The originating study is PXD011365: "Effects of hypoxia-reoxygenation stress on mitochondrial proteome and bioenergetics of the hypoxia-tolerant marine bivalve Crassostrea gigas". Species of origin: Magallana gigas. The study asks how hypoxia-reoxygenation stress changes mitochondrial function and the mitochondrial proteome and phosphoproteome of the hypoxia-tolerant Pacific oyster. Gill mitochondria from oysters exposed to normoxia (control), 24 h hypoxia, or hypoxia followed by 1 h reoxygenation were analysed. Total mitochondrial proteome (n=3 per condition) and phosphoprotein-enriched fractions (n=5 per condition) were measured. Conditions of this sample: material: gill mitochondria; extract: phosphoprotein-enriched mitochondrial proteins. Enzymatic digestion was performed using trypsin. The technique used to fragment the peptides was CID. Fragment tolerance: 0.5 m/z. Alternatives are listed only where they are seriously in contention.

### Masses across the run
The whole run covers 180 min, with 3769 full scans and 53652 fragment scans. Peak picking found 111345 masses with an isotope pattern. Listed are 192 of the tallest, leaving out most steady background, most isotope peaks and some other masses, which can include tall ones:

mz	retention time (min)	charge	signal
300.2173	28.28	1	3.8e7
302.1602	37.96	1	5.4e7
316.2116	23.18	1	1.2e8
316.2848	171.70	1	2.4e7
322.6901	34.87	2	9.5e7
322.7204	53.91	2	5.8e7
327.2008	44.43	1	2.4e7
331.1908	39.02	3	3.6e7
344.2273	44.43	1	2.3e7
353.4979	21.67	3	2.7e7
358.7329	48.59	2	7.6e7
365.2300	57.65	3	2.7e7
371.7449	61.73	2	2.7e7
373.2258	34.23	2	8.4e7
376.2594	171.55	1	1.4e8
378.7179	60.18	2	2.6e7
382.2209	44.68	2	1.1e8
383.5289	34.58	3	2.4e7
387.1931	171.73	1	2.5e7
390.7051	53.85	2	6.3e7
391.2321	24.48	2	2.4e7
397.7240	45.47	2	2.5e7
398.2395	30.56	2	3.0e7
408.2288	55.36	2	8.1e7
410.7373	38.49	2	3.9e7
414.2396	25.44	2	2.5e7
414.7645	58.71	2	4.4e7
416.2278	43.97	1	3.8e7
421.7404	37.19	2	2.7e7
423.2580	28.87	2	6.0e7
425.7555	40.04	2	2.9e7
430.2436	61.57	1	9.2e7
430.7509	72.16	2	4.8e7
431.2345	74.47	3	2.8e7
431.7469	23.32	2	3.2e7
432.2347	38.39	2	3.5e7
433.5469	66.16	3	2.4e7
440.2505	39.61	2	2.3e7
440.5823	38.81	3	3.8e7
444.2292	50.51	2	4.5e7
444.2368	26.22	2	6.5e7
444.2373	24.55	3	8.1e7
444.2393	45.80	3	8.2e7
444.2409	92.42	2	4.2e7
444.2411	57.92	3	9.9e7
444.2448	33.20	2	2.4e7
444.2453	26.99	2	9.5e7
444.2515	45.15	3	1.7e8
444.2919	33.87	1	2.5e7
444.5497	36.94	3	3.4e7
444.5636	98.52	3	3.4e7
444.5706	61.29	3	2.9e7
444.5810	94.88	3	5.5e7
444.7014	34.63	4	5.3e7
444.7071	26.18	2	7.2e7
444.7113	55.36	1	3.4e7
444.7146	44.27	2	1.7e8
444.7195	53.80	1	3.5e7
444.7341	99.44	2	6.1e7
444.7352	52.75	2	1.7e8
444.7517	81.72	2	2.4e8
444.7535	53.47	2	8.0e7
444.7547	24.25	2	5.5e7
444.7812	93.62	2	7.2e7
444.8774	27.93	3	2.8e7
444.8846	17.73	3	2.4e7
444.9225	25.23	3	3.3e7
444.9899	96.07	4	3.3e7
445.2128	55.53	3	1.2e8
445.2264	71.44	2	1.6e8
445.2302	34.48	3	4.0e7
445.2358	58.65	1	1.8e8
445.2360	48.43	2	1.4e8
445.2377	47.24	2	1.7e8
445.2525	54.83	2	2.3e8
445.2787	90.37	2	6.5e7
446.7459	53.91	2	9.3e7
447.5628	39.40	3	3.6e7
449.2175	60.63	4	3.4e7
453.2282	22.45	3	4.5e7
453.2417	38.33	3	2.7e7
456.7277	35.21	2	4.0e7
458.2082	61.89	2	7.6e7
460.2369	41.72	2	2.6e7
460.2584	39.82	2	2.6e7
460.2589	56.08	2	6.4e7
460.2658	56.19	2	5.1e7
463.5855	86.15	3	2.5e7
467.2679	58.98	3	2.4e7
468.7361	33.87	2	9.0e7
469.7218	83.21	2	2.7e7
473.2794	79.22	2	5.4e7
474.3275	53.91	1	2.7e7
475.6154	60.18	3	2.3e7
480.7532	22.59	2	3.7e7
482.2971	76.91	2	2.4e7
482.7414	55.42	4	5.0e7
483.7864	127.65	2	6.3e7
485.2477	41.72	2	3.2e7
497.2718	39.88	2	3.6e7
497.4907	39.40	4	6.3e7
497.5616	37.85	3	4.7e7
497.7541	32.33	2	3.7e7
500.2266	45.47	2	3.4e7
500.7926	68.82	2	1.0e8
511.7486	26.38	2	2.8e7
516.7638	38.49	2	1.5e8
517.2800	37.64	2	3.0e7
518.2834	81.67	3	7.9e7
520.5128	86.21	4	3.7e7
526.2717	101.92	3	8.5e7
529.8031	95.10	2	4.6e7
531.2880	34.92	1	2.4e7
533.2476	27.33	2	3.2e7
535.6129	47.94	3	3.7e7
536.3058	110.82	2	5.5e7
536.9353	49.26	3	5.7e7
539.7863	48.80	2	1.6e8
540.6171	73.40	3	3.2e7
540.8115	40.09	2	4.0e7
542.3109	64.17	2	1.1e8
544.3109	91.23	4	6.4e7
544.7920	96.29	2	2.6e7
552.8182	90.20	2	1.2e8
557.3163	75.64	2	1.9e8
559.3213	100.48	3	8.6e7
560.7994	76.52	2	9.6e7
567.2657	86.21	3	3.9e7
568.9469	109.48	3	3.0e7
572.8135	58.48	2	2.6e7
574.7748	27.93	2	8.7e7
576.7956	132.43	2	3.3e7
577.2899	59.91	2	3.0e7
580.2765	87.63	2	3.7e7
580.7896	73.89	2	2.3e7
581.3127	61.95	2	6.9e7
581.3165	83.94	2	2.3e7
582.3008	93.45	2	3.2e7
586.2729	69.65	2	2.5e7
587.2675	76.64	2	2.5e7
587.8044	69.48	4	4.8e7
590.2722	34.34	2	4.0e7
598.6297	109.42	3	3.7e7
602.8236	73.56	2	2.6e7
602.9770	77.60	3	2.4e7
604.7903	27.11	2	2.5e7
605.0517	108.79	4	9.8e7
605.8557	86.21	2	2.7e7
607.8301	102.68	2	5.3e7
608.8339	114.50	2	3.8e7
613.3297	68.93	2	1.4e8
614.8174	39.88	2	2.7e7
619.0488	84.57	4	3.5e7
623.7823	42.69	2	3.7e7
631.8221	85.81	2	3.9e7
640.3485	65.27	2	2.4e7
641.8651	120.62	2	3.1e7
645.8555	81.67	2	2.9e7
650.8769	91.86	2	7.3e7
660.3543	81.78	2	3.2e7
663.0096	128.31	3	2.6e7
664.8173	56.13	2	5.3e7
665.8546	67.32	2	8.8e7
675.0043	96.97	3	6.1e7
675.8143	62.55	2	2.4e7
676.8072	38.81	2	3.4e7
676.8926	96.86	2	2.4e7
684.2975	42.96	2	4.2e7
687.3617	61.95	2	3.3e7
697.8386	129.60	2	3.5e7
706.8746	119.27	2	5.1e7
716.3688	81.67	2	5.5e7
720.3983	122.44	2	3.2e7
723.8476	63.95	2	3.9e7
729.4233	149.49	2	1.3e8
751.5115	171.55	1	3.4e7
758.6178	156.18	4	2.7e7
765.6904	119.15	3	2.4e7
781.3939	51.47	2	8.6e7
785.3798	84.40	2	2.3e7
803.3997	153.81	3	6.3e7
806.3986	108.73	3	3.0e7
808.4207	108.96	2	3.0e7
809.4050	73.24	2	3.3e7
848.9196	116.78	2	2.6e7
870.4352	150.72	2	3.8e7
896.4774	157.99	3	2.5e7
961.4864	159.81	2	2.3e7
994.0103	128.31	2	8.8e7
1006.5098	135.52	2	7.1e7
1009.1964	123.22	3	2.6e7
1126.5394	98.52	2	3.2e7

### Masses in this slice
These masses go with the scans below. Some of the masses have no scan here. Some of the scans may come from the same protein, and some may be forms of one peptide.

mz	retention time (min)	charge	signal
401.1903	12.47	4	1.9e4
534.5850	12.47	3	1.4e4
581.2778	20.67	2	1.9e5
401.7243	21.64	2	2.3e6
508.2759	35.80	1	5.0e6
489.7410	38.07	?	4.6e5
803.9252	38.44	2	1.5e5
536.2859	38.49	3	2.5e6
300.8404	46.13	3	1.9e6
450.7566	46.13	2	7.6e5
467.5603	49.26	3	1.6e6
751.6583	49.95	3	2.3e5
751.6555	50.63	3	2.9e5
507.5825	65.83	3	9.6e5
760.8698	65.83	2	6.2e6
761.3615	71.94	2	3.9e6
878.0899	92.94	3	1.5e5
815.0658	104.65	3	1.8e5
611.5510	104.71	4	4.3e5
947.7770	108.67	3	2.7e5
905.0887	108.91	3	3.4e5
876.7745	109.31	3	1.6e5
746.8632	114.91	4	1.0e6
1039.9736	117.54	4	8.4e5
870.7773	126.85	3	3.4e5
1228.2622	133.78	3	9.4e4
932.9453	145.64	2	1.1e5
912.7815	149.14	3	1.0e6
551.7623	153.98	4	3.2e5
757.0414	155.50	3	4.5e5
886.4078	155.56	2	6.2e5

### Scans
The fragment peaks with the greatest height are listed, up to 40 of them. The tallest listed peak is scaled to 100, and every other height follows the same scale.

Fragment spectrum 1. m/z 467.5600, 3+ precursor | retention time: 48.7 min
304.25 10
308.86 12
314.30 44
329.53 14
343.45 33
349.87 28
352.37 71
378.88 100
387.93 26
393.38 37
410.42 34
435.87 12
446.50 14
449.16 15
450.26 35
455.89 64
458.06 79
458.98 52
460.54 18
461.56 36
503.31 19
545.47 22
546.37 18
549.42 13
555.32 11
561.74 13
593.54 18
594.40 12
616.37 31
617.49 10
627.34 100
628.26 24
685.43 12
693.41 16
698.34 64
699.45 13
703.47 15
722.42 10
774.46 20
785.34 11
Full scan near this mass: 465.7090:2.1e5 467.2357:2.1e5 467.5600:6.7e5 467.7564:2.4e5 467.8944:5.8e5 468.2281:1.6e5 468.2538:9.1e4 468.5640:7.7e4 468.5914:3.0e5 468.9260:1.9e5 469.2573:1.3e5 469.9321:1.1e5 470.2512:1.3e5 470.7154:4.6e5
What it could be: {"KYPNLSAYC(+57.02)ER": 0.99}
Protein: Failed axon connections-like protein (A0A8W8KY14, Magallana gigas)
Fragment annotation: 304.25: y2; 308.86: b5 2+; 314.30: y4 2+; 349.87: y5 2+; 352.37: b6 2+; 378.88: b7-H2O 2+; 387.93: b7 2+; 393.38: y6 2+; 461.56: p-H2O 3+; 503.31: b4; 549.42: b9 2+; 555.32: y9 2+; 616.37: b5; 617.49: b5 M+1; 627.34: y4; 628.26: y4 M+1; 685.43: b6-H2O; 698.34: y5; 699.45: y5 M+1; 703.47: b6; 774.46: b7; 785.34: y6

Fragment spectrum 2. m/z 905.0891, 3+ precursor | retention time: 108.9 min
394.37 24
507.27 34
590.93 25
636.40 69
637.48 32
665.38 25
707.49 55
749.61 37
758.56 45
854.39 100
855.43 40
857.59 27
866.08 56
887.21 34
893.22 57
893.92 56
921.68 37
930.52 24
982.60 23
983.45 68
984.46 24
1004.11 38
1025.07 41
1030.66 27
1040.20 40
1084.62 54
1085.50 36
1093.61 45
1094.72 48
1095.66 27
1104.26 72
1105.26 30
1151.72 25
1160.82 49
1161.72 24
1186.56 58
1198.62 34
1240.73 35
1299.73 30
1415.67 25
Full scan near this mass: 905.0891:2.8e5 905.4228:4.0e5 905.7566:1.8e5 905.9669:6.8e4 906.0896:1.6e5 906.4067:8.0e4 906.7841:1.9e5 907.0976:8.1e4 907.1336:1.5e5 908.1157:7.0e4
What it could be: {"SGAQAIHPGYGFLSENTEFAELC(+57.02)SK": 0.99}
Protein: Methylcrotonoyl-CoA carboxylase subunit alpha, mitochondrial (CGI_10023847, K1RSA6, Magallana gigas)
Fragment annotation: 394.37: y3; 507.27: y4; 636.40: y5; 637.48: y5 M+1; 665.38: b7; 707.49: y6; 758.56: b15 2+; 854.39: y7; 855.43: y7 M+1; 866.08: b17 2+; 930.52: b18 2+; 982.60: b10; 983.45: y8; 984.46: y8 M+1; 1004.11: b19 2+; 1025.07: y18 2+; 1030.66: b20-H2O 2+; 1084.62: y9; 1085.50: y9 M+1; 1093.61: y19 2+; 1104.26: b21 2+; 1151.72: b22-H2O 2+; 1160.82: b22 2+; 1186.56: b12; 1198.62: y10; 1240.73: b23 2+; 1299.73: b13

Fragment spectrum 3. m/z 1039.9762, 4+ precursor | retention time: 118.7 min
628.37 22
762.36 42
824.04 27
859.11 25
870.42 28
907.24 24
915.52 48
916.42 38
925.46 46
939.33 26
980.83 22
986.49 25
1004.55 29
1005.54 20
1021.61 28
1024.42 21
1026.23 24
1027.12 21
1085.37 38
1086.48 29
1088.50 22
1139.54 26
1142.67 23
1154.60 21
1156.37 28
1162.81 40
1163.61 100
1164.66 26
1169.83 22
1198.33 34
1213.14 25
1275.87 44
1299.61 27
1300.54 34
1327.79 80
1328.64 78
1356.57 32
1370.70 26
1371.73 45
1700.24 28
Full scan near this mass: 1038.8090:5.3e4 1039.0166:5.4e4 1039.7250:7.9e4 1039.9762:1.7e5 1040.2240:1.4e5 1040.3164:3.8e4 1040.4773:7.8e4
What it could be: unknown

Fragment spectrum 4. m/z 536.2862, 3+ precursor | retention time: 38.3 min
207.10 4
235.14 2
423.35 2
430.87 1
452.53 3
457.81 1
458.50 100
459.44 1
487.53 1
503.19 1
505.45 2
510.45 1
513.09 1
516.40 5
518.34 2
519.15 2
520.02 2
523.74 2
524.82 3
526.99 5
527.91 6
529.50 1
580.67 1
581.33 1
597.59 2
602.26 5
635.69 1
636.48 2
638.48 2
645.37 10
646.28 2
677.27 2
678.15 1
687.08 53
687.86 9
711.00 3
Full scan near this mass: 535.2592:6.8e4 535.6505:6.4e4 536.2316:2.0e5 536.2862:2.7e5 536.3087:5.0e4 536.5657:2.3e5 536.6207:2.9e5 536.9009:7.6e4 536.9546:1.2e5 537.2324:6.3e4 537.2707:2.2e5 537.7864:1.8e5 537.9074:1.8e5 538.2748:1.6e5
What it could be: {"AYPSNTIIHHQIGR": 0.90}
Protein: Failed axon connections-like protein (A0A8W8KY14, Magallana gigas)
Fragment annotation: 207.10: a2; 235.14: b2; 458.50: y12 3+; 638.48: y11 2+; 687.08: y12 2+

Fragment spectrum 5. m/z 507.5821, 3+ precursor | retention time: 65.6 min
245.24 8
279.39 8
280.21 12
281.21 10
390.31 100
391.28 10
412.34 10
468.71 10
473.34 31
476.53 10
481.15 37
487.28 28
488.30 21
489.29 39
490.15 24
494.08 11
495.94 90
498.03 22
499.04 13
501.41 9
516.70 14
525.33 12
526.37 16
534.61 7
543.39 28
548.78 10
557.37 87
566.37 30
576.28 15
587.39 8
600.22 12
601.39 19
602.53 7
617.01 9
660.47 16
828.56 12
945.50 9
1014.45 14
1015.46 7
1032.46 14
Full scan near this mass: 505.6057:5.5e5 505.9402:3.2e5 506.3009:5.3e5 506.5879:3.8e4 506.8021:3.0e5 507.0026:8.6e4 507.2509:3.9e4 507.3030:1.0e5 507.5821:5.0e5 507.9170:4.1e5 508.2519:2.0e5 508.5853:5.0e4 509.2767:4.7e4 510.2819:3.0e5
What it could be: {"VPYLNENDSVTNR": 0.90}
Protein: Failed axon connections-like protein (A0A8W8KY14, Magallana gigas)
Fragment annotation: 245.24: y4 2+; 390.31: y3; 391.28: y3 M+1; 473.34: b8 2+ or b4; 489.29: y4; 516.70: b9 2+; 557.37: b10-H2O 2+; 566.37: b10 2+; 576.28: y5; 587.39: b5; 617.01: b11 2+; 945.50: b8; 1014.45: b9-H2O; 1032.46: b9

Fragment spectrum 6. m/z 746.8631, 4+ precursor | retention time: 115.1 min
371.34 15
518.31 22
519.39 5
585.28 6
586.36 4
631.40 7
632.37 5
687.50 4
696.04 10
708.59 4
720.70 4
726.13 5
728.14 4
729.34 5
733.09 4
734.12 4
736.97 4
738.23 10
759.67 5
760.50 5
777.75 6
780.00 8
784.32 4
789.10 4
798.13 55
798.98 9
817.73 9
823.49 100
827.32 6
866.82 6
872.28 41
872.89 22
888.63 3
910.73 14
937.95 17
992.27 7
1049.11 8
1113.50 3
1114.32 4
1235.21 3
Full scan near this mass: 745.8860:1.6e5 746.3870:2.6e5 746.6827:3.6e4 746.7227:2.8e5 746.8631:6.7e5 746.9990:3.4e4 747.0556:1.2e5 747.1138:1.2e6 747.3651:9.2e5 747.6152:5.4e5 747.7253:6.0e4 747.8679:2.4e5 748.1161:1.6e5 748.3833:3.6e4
What it could be: {"HPEFEAGNVHTDFIPQYNEQLFPVR": 0.90}
Protein: Methylcrotonoyl-CoA carboxylase subunit alpha, mitochondrial (CGI_10023847, K1RSA6, Magallana gigas)
Fragment annotation: 371.34: y3; 518.31: y4; 519.39: y4 M+1; 631.40: y5; 696.04: y11 2+ or y17-H2O 3+; 798.13: b14 2+; 823.49: b21 3+; 872.28: b22 3+; 888.63: y7; 910.73: b16 2+; 992.27: b17 2+; 1049.11: b18 2+; 1113.50: b19 2+

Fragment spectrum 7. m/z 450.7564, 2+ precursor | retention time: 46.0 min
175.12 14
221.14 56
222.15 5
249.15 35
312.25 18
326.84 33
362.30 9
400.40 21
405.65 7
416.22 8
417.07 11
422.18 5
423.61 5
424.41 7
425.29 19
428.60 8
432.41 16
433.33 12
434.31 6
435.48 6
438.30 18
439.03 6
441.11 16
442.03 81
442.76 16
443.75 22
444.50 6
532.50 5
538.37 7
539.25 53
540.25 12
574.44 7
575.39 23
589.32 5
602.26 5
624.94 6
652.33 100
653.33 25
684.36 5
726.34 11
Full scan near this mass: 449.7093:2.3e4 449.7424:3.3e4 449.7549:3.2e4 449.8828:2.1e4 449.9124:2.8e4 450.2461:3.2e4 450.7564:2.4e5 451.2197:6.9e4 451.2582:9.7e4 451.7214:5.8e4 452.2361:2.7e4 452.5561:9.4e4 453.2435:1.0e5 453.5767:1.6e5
What it could be: {"TFLNIHR": 0.99}
Protein: Failed axon connections-like protein (A0A8W8KY14, Magallana gigas)
Fragment annotation: 175.12: y1; 221.14: a2; 249.15: b2; 312.25: y2; 326.84: y5 2+; 362.30: b3; 400.40: y6 2+; 425.29: y3; 442.03: p-H2O 2+; 539.25: y4; 540.25: y4 M+1; 589.32: b5; 652.33: y5; 653.33: y5 M+1; 726.34: b6

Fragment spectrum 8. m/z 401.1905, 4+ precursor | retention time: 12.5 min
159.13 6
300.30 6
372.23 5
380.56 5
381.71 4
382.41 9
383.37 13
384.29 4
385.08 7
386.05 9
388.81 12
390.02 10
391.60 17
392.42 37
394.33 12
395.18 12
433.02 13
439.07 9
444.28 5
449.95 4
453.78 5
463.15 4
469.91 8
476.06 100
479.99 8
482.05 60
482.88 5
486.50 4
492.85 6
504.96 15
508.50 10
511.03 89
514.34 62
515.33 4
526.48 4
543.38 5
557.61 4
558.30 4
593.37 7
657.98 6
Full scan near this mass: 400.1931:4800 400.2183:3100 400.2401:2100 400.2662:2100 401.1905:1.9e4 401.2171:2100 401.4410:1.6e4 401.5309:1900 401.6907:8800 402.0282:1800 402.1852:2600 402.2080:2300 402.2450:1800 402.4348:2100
What it could be: {"ASEEASETKHDELR": 0.90}
Protein: Death domain-containing protein (A0A8W8KTU5, Magallana gigas)
Fragment annotation: 159.13: b2; 394.33: b8-H2O 2+; 439.07: y11 3+ or b12 3+; 449.95: y7 2+; 482.05: y12 3+; 511.03: y13 3+; 514.34: y8 2+

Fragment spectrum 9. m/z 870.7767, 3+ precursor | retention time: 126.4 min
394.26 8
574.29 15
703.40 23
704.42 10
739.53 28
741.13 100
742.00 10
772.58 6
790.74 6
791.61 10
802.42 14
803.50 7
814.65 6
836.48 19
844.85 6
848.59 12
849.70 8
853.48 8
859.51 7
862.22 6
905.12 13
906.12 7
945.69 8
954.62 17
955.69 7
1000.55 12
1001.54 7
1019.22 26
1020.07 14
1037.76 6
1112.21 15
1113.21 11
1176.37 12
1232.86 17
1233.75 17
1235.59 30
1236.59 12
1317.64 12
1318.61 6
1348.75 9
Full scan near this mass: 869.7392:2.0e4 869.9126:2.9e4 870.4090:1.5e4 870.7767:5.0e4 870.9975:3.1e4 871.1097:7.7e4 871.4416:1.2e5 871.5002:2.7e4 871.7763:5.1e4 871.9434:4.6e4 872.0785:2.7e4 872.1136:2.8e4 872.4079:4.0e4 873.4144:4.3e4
What it could be: {"LQVEHPVTEMVTDTDLVEWQIK": 0.99}
Protein: Methylcrotonoyl-CoA carboxylase subunit alpha, mitochondrial (CGI_10023847, K1RSA6, Magallana gigas)
Fragment annotation: 574.29: y4; 703.40: y5; 802.42: y6; 844.85: y14-H2O 2+; 848.59: b15 2+; 905.12: b16 2+; 954.62: b17 2+; 1019.22: b18 2+; 1112.21: b19 2+; 1176.37: b20 2+ or y20-H2O 2+; 1232.86: b21 2+

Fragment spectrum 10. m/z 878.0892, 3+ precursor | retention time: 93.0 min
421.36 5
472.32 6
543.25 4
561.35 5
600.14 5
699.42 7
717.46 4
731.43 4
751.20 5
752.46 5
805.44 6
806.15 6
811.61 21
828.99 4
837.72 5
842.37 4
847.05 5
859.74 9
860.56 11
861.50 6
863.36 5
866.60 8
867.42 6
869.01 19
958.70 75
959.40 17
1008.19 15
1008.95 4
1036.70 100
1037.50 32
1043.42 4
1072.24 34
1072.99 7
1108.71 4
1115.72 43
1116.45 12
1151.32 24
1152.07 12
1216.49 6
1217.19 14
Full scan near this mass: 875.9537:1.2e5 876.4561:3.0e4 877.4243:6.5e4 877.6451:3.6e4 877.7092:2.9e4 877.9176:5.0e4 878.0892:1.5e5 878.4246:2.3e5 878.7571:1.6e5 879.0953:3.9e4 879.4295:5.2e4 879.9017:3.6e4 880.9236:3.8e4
What it could be: {"SIMASAGVPVIEGYHGEDQSNETLK": 0.90}
Protein: Methylcrotonoyl-CoA carboxylase subunit alpha, mitochondrial (CGI_10023847, K1RSA6, Magallana gigas)
Fragment annotation: 543.25: b6-H2O; 561.35: b6; 699.42: b8-H2O; 717.46: b8; 811.61: y23 3+; 860.56: y15 2+; 958.70: y17 2+; 1008.19: y18 2+; 1036.70: y19 2+; 1072.24: y20 2+ or b21 2+; 1115.72: y21 2+; 1151.32: y22 2+; 1216.49: y23 2+

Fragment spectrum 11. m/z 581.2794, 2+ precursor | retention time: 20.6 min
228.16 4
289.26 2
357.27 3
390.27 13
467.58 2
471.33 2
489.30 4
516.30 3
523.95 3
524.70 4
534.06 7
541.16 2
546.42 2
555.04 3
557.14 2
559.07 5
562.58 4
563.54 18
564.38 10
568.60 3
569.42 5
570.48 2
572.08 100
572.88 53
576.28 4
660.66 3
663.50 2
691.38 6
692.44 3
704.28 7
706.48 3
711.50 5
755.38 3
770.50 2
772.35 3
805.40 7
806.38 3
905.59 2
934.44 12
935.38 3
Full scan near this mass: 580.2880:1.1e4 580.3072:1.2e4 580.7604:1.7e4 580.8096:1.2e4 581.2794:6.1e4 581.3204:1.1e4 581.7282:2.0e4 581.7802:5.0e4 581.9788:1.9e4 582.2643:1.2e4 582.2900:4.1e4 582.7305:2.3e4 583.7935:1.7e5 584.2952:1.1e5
Compared with scan 5, the neutral mass is about 359.18 Da lighter. Shared peaks include that scan's y3, y4 and y5. Moved by the same mass: that scan's b5 to 228.16 (b2 here).
What it could be: {"LNENDSVTNR": 0.99}
Protein: Failed axon connections-like protein (A0A8W8KY14, Magallana gigas)
Fragment annotation: 228.16: b2; 289.26: y2; 357.27: b3; 390.27: y3; 489.30: y4; 572.08: p-H2O 2+; 576.28: y5; 691.38: y6; 692.44: y6 M+1; 755.38: b7-NH3; 772.35: b7; 805.40: y7; 806.38: y7 M+1; 934.44: y8; 935.38: y8 M+1

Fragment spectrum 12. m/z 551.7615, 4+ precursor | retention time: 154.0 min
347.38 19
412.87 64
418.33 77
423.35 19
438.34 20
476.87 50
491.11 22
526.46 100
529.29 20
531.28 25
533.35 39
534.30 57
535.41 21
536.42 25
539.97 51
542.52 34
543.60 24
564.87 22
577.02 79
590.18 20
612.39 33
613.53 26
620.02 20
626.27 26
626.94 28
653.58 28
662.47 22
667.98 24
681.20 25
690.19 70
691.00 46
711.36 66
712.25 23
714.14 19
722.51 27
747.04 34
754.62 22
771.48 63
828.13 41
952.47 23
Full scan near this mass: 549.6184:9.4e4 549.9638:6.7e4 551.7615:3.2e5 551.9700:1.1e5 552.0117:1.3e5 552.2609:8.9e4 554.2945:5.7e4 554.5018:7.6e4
What it could be: {"HSEEEVLQVMDEDLMALSK selected as M+1": 0.99}
Protein: Failed axon connections-like protein (A0A8W8KY14, Magallana gigas)
Fragment annotation: 347.38: y3; 412.87: b7 2+; 418.33: y4; 476.87: b8 2+; 526.46: b9 2+; 531.28: y5-H2O; 577.02: y10 2+; 612.39: b5; 626.27: y11 2+; 662.47: y6; 690.19: y12 2+; 711.36: b6; 712.25: b6 M+1; 714.14: b12 2+; 747.04: y13 2+; 771.48: b13 2+; 828.13: b14 2+; 952.47: b8

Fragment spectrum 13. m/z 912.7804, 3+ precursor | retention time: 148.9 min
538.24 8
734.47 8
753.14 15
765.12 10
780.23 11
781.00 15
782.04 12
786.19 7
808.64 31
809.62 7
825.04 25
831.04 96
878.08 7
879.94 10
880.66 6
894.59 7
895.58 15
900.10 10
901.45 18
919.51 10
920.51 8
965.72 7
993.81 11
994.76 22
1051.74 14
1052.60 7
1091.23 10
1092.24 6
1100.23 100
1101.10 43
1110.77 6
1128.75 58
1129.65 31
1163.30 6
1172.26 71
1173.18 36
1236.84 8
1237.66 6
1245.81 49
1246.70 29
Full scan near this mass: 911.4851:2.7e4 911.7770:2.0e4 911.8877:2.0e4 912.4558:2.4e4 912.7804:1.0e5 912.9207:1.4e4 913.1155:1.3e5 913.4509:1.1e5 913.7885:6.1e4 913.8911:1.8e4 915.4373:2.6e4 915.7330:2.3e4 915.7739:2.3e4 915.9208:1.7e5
What it could be: {"VFFSGPN(+0.98)GNTVSPFHDIPLFANTEK": 0.60, "VFFSGPNGN(+0.98)TVSPFHDIPLFANTEK": 0.20}
Protein: Inorganic pyrophosphatase (CGI_10027722, K1Q3F4, Magallana gigas), if the peptide is right
Fragment annotation, assuming the first: 538.24: b5; 753.14: y21 3+; 765.12: y13 2+; 808.64: y14 2+; 831.04: y23 3+; 879.94: y24 3+; 901.45: y8-H2O; 919.51: y8; 965.72: y17 2+; 993.81: y18 2+; 1051.74: y19 2+; 1091.23: y20-H2O 2+; 1100.23: y20 2+; 1128.75: y21 2+; 1163.30: y22-H2O 2+; 1172.26: y22 2+; 1236.84: y23-H2O 2+; 1245.81: y23 2+

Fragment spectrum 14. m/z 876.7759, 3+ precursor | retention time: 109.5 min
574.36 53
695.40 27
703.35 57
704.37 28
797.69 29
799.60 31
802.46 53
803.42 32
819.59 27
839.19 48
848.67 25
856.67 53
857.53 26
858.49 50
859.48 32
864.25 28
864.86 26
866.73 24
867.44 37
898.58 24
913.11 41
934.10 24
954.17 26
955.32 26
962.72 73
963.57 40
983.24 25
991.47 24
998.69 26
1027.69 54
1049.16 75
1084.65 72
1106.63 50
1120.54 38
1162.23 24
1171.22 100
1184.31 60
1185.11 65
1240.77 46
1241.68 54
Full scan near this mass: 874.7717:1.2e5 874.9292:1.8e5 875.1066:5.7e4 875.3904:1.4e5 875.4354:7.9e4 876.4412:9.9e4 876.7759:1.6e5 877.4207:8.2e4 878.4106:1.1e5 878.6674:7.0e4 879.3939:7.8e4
What it could be: {"LQVEHPVTEM(+15.99)VTDTDLVEWQIK selected as M+2": 0.90}
Protein: Methylcrotonoyl-CoA carboxylase subunit alpha, mitochondrial (CGI_10023847, K1RSA6, Magallana gigas)
Fragment annotation: 574.36: y4; 703.35: y5; 797.69: y13 2+; 802.46: y6; 856.67: b15 2+; 898.58: y7-NH3; 913.11: b16 2+; 962.72: b17 2+; 1184.31: b20 2+; 1240.77: b21 2+

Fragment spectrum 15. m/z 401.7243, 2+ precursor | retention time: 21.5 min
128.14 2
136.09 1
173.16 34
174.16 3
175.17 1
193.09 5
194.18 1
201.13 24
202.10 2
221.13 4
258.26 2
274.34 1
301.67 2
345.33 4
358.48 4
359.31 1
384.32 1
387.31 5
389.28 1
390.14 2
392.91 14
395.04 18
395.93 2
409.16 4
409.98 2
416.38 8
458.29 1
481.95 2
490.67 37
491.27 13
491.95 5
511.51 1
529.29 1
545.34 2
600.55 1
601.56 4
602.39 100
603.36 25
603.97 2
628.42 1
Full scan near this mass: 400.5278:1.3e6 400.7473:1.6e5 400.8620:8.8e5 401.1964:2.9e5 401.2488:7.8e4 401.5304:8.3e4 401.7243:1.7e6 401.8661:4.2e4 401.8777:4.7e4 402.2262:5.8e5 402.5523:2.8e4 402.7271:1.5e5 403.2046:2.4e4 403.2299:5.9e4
What it could be: {"SIGEAAVR": 0.99}
Protein: Methylcrotonoyl-CoA carboxylase subunit alpha, mitochondrial (CGI_10023847, K1RSA6, Magallana gigas)
Fragment annotation: 173.16: a2; 201.13: b2; 345.33: y3; 358.48: y7 2+; 387.31: b4; 392.91: p-H2O 2+; 416.38: y4; 545.34: y5; 602.39: y6; 603.36: y6 M+1

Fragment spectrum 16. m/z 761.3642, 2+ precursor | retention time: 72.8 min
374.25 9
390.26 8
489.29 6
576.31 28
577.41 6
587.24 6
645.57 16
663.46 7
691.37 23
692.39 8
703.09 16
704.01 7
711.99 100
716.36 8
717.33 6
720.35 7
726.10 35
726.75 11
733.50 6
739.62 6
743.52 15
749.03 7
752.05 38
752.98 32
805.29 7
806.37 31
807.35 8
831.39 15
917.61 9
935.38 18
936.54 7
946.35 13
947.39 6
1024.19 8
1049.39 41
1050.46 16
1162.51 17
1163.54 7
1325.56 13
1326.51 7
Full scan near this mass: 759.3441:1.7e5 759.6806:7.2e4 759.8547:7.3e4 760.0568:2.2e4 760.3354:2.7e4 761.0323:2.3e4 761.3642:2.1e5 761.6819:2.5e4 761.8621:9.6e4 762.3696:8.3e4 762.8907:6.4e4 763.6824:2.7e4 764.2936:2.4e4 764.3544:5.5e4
Relative to scan 5, the neutral mass is about 0.99 Da heavier. Recurring here: scan 5's b5, y3, y4 and y5.
What it could be: {"VPYLNEN(+0.98)DSVTNR": 0.98}
Protein: Failed axon connections-like protein (A0A8W8KY14, Magallana gigas)
Fragment annotation: 390.26: y3; 489.29: y4; 576.31: y5; 577.41: y5 M+1; 587.24: b5; 663.46: y11 2+; 691.37: y6; 692.39: y6 M+1; 703.09: y12-H2O 2+; 711.99: y12 2+; 716.36: b6; 752.05: p-H2O 2+; 806.37: y7; 807.35: y7 M+1; 831.39: b7; 935.38: y8; 936.54: y8 M+1; 946.35: b8; 947.39: b8 M+1; 1049.39: y9; 1050.46: y9 M+1; 1162.51: y10; 1163.54: y10 M+1; 1325.56: y11; 1326.51: y11 M+1

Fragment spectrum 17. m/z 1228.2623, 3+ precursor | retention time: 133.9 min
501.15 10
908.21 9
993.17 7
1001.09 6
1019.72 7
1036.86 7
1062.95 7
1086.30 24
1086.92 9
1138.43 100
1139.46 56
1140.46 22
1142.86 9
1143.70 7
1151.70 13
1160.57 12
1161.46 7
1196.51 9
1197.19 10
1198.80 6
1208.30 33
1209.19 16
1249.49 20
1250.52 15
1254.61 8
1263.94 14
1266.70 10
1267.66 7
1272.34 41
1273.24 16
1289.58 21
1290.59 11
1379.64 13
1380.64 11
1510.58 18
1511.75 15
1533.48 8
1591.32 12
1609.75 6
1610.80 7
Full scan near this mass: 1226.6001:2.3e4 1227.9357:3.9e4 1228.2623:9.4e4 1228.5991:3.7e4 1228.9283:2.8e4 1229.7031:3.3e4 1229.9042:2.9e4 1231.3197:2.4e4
What it could be: none found

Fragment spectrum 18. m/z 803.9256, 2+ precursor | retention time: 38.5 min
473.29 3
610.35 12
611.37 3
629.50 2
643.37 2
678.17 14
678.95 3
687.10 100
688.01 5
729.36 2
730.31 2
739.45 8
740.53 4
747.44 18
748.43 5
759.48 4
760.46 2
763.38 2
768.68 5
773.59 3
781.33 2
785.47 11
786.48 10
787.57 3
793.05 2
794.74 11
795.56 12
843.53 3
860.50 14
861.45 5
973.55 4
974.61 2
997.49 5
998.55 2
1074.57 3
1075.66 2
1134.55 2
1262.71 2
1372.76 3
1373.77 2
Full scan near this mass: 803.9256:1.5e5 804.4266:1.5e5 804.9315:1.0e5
What it could be: {"AYPSNTIIHHQIGR": 0.99}
Protein: Failed axon connections-like protein (A0A8W8KY14, Magallana gigas)
Fragment annotation: 473.29: y4; 610.35: y5; 611.37: y5 M+1; 629.50: y11-H2O 2+; 678.17: y12-H2O 2+; 687.10: y12 2+; 747.44: y6; 748.43: y6 M+1; 759.48: y13-H2O 2+; 794.74: p-H2O 2+; 860.50: y7 or b8; 973.55: y8; 974.61: y8 M+1; 997.49: b9; 998.55: b9 M+1; 1074.57: y9; 1075.66: y9 M+1; 1134.55: b10; 1262.71: b11; 1372.76: y12; 1373.77: y12 M+1

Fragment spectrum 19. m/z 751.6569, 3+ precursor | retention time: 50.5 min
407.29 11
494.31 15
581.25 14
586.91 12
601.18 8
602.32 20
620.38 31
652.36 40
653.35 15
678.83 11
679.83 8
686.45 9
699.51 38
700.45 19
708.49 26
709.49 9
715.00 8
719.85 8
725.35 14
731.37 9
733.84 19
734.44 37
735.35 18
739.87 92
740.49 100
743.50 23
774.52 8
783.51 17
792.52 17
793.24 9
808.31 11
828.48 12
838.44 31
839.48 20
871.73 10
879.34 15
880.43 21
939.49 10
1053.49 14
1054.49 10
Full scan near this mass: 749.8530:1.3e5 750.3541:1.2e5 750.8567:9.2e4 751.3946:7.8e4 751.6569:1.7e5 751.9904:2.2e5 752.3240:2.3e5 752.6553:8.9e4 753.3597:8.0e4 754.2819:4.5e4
What it could be: {"EC(+57.02)DNHGIAC(+71.04)ENTSVASSPYK": 0.35}
Protein: Inorganic pyrophosphatase (CGI_10027722, K1Q3F4, Magallana gigas), if the peptide is right
Fragment annotation: 407.29: y3; 494.31: y4; 581.25: y5; 601.18: b10 2+; 652.36: y6; 653.35: y6 M+1; 678.83: y12 2+; 699.51: b12-H2O 2+; 708.49: b12 2+; 792.52: b14-H2O 2+; 808.31: b7-H2O; 838.44: y8; 839.48: y8 M+1; 879.34: b8-H2O; 880.43: b16 2+ or b8-NH3; 939.49: y9; 1053.49: y10; 1054.49: y10 M+1

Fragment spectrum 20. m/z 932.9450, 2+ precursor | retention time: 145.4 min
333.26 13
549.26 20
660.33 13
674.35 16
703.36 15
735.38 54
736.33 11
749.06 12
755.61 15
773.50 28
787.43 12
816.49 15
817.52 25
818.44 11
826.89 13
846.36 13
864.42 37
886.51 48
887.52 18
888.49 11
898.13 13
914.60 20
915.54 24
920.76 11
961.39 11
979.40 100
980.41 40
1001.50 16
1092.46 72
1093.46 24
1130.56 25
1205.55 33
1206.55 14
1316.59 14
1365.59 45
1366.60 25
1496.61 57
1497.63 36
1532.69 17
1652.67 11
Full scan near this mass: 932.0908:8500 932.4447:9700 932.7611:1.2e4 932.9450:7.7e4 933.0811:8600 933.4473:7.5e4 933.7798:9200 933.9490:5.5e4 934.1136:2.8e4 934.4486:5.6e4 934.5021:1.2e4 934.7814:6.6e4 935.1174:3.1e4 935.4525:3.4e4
What it could be: {"VLGVMC(+57.02)LIDEGETDWK": 0.99}
Protein: Inorganic pyrophosphatase (CGI_10027722, K1Q3F4, Magallana gigas)
Fragment annotation: 333.26: y2; 549.26: y4; 660.33: b6; 674.35: y11-H2O 2+; 735.38: y6; 736.33: y6 M+1; 749.06: y12 2+; 773.50: b7; 826.89: y14 2+; 846.36: y7-H2O; 864.42: y7; 886.51: b8; 887.52: b8 M+1; 961.39: y8-H2O; 979.40: y8; 980.41: y8 M+1; 1001.50: b9; 1092.46: y9; 1093.46: y9 M+1; 1130.56: b10; 1205.55: y10; 1206.55: y10 M+1; 1316.59: b12; 1365.59: y11; 1366.60: y11 M+1; 1496.61: y12; 1497.63: y12 M+1; 1532.69: b14; 1652.67: y14

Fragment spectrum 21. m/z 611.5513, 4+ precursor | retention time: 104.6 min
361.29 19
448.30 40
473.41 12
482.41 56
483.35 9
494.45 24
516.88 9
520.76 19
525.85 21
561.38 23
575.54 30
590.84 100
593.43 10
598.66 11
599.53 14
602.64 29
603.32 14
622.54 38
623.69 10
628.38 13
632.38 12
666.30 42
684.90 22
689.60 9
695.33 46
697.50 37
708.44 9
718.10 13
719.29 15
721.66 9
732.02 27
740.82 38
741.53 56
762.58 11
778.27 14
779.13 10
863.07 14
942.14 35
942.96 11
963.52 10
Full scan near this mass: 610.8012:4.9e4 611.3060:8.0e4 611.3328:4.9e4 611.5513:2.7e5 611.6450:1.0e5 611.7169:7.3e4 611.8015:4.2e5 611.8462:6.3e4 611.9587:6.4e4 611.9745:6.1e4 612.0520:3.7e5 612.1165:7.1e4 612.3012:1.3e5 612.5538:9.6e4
What it could be: {"VHHQAC(+57.02)STLDPFSPFSALSSVR": 0.90}
Protein: Methylcrotonoyl-CoA carboxylase subunit alpha, mitochondrial (CGI_10023847, K1RSA6, Magallana gigas)
Fragment annotation: 361.29: y3; 448.30: y4; 482.41: y9 2+; 494.45: b13 3+; 525.85: y10 2+; 561.38: y5; 575.54: b10 2+; 599.53: y11 2+; 632.38: y6; 666.30: b18 3+; 695.33: b19 3+; 697.50: b12 2+; 719.29: y7; 732.02: b13-H2O 2+; 740.82: b13 2+; 863.07: b15 2+; 942.14: b17 2+; 963.52: y9

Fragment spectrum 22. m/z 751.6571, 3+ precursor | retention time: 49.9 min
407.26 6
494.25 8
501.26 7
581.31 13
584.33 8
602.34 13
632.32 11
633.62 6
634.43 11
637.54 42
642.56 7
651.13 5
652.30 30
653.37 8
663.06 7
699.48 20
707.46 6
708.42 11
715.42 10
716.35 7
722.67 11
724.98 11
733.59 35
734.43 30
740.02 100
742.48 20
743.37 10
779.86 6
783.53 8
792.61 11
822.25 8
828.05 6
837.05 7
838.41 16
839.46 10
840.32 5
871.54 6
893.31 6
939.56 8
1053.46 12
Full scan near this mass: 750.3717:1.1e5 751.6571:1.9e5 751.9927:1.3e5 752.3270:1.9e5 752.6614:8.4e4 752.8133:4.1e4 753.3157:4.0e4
What it could be: {"EC(+57.02)D(+14.02)NHGIAC(+57.02)ENTSVASSPYK": 0.20, "E(+14.02)C(+57.02)DNHGIAC(+57.02)ENTSVASSPYK": 0.15}
Protein: Inorganic pyrophosphatase (CGI_10027722, K1Q3F4, Magallana gigas), if the peptide is right
Fragment annotation, assuming the first: 407.26: y3; 494.25: y4; 581.31: y5; 652.30: y6; 653.37: y6 M+1; 699.48: b12-H2O 2+; 707.46: y13 2+; 708.42: b12 2+; 783.53: y15-H2O 2+; 792.61: y15 2+ or b14-H2O 2+; 822.25: b7-H2O; 837.05: b15 2+; 838.41: y8; 839.46: y8 M+1; 840.32: b7; 893.31: b8-H2O; 939.56: y9; 1053.46: y10

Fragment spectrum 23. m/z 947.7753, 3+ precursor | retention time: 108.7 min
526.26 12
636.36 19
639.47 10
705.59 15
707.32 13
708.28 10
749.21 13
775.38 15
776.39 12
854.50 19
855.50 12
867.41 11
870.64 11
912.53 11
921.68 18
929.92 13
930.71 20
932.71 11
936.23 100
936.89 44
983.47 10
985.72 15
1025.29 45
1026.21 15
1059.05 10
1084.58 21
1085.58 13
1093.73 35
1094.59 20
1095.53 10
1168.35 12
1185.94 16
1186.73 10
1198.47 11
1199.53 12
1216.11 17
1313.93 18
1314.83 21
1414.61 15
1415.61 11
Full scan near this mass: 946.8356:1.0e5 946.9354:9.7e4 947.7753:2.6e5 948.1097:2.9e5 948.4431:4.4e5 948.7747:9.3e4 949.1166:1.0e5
Against scan 2, this peptide measures about 128.06 Da heavier. Recurring here: scan 2's y5, y6, y7, y8, y9, y10, y18 2+ and y19 2+. Moved by the same mass, divided by the ion's charge: scan 2's b17 2+ to 929.92 (b18 2+ here), b21 2+ to 1168.35 (b22 2+ here).
What it could be: {"QSGAQAIHPGYGFLSENTEFAELC(+57.02)SK": 0.99}
Protein: Methylcrotonoyl-CoA carboxylase subunit alpha, mitochondrial (CGI_10023847, K1RSA6, Magallana gigas)
Fragment annotation: 526.26: b6-NH3; 636.36: y5; 705.59: b14-H2O 2+; 707.32: y6; 775.38: b8-H2O; 854.50: y7; 855.50: y7 M+1; 929.92: b18 2+; 983.47: y8; 985.72: b19-H2O 2+; 1025.29: y18 2+; 1059.05: b20-H2O 2+; 1084.58: y9; 1085.58: y9 M+1; 1093.73: y19 2+; 1168.35: b22 2+; 1185.94: y21 2+; 1198.47: y10; 1313.93: y24 2+; 1414.61: y12; 1415.61: y12 M+1

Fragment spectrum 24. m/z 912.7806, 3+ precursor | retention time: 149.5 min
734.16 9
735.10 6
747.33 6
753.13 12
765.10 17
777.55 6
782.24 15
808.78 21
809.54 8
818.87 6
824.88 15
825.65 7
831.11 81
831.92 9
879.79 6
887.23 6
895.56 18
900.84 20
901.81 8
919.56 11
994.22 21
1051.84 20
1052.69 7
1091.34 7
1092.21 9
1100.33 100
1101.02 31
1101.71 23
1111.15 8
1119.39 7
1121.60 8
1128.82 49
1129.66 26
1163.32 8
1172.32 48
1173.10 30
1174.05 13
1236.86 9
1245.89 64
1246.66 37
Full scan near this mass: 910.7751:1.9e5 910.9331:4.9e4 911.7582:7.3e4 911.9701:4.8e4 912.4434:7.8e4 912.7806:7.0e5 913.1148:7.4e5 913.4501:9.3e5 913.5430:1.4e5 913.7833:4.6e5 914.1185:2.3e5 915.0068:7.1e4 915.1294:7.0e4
What it could be: {"VFFSGPN(+0.98)GNTVSPFHDIPLFANTEK": 0.65, "VFFSGPNGN(+0.98)TVSPFHDIPLFANTEK": 0.10}
Protein: Inorganic pyrophosphatase (CGI_10027722, K1Q3F4, Magallana gigas), if the peptide is right
Fragment annotation, assuming the first: 765.10: y13 2+; 808.78: y14 2+; 831.11: y23 3+; 919.56: y8; 994.22: y18 2+; 1051.84: y19 2+; 1100.33: y20 2+; 1121.60: b11; 1128.82: y21 2+; 1172.32: y22 2+; 1245.89: y23 2+

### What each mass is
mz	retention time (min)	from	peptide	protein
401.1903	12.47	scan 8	ASEEASETKHDELR	Death domain-containing protein (A0A8W8KTU5)
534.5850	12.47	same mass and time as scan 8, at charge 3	ASEEASETKHDELR	Death domain-containing protein (A0A8W8KTU5)
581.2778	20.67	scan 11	LNENDSVTNR	Failed axon connections-like protein (A0A8W8KY14)
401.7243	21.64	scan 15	SIGEAAVR	Methylcrotonoyl-CoA carboxylase subunit alpha, mitochondrial (K1RSA6)
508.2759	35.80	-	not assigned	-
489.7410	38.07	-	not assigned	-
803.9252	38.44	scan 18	AYPSNTIIHHQIGR	Failed axon connections-like protein (A0A8W8KY14)
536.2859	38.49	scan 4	AYPSNTIIHHQIGR	Failed axon connections-like protein (A0A8W8KY14)
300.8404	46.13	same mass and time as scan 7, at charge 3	TFLNIHR	Failed axon connections-like protein (A0A8W8KY14)
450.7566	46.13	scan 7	TFLNIHR	Failed axon connections-like protein (A0A8W8KY14)
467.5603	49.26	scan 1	KYPNLSAYC(+57.02)ER	Failed axon connections-like protein (A0A8W8KY14)
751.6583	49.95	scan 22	EC(+57.02)D(+14.02)NHGIAC(+57.02)ENTSVASSPYK (only a guess)	Inorganic pyrophosphatase (K1Q3F4), if the peptide is right
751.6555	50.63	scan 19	EC(+57.02)DNHGIAC(+71.04)ENTSVASSPYK (only a guess)	Inorganic pyrophosphatase (K1Q3F4), if the peptide is right
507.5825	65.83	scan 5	VPYLNENDSVTNR	Failed axon connections-like protein (A0A8W8KY14)
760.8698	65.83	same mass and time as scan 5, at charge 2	VPYLNENDSVTNR	Failed axon connections-like protein (A0A8W8KY14)
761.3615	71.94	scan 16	VPYLNEN(+0.98)DSVTNR	Failed axon connections-like protein (A0A8W8KY14)
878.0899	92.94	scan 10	SIMASAGVPVIEGYHGEDQSNETLK	Methylcrotonoyl-CoA carboxylase subunit alpha, mitochondrial (K1RSA6)
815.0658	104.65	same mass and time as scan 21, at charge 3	VHHQAC(+57.02)STLDPFSPFSALSSVR	Methylcrotonoyl-CoA carboxylase subunit alpha, mitochondrial (K1RSA6)
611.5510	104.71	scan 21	VHHQAC(+57.02)STLDPFSPFSALSSVR	Methylcrotonoyl-CoA carboxylase subunit alpha, mitochondrial (K1RSA6)
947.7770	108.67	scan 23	QSGAQAIHPGYGFLSENTEFAELC(+57.02)SK	Methylcrotonoyl-CoA carboxylase subunit alpha, mitochondrial (K1RSA6)
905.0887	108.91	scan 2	SGAQAIHPGYGFLSENTEFAELC(+57.02)SK	Methylcrotonoyl-CoA carboxylase subunit alpha, mitochondrial (K1RSA6)
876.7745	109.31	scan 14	LQVEHPVTEM(+15.99)VTDTDLVEWQIK selected as M+2	Methylcrotonoyl-CoA carboxylase subunit alpha, mitochondrial (K1RSA6)
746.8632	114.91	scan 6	HPEFEAGNVHTDFIPQYNEQLFPVR	Methylcrotonoyl-CoA carboxylase subunit alpha, mitochondrial (K1RSA6)
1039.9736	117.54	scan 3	not assigned	-
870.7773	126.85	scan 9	LQVEHPVTEMVTDTDLVEWQIK	Methylcrotonoyl-CoA carboxylase subunit alpha, mitochondrial (K1RSA6)
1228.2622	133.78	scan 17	not assigned	-
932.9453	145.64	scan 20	VLGVMC(+57.02)LIDEGETDWK	Inorganic pyrophosphatase (K1Q3F4)
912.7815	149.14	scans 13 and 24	VFFSGPN(+0.98)GNTVSPFHDIPLFANTEK (uncertain)	Inorganic pyrophosphatase (K1Q3F4), if the peptide is right
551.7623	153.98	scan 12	HSEEEVLQVMDEDLMALSK selected as M+1	Failed axon connections-like protein (A0A8W8KY14)
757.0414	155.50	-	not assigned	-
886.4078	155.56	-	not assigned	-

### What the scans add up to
- Scans 1, 4, 5, 7, 11, 12, 16 and 18: 6 peptides of Failed axon connections-like protein (A0A8W8KY14, Magallana gigas). These scans cover residues 7-13, 41-54, 77-89, 195-213 and 255-265 of its 297 residues.
- Scans 2, 6, 9, 10, 14, 15, 21 and 23: 7 peptides of Methylcrotonoyl-CoA carboxylase subunit alpha, mitochondrial (CGI_10023847, K1RSA6, Magallana gigas). These scans cover residues 860-885, 909-933, 1042-1049, 1081-1102, 1217-1241 and 1263-1284 of its 1467 residues.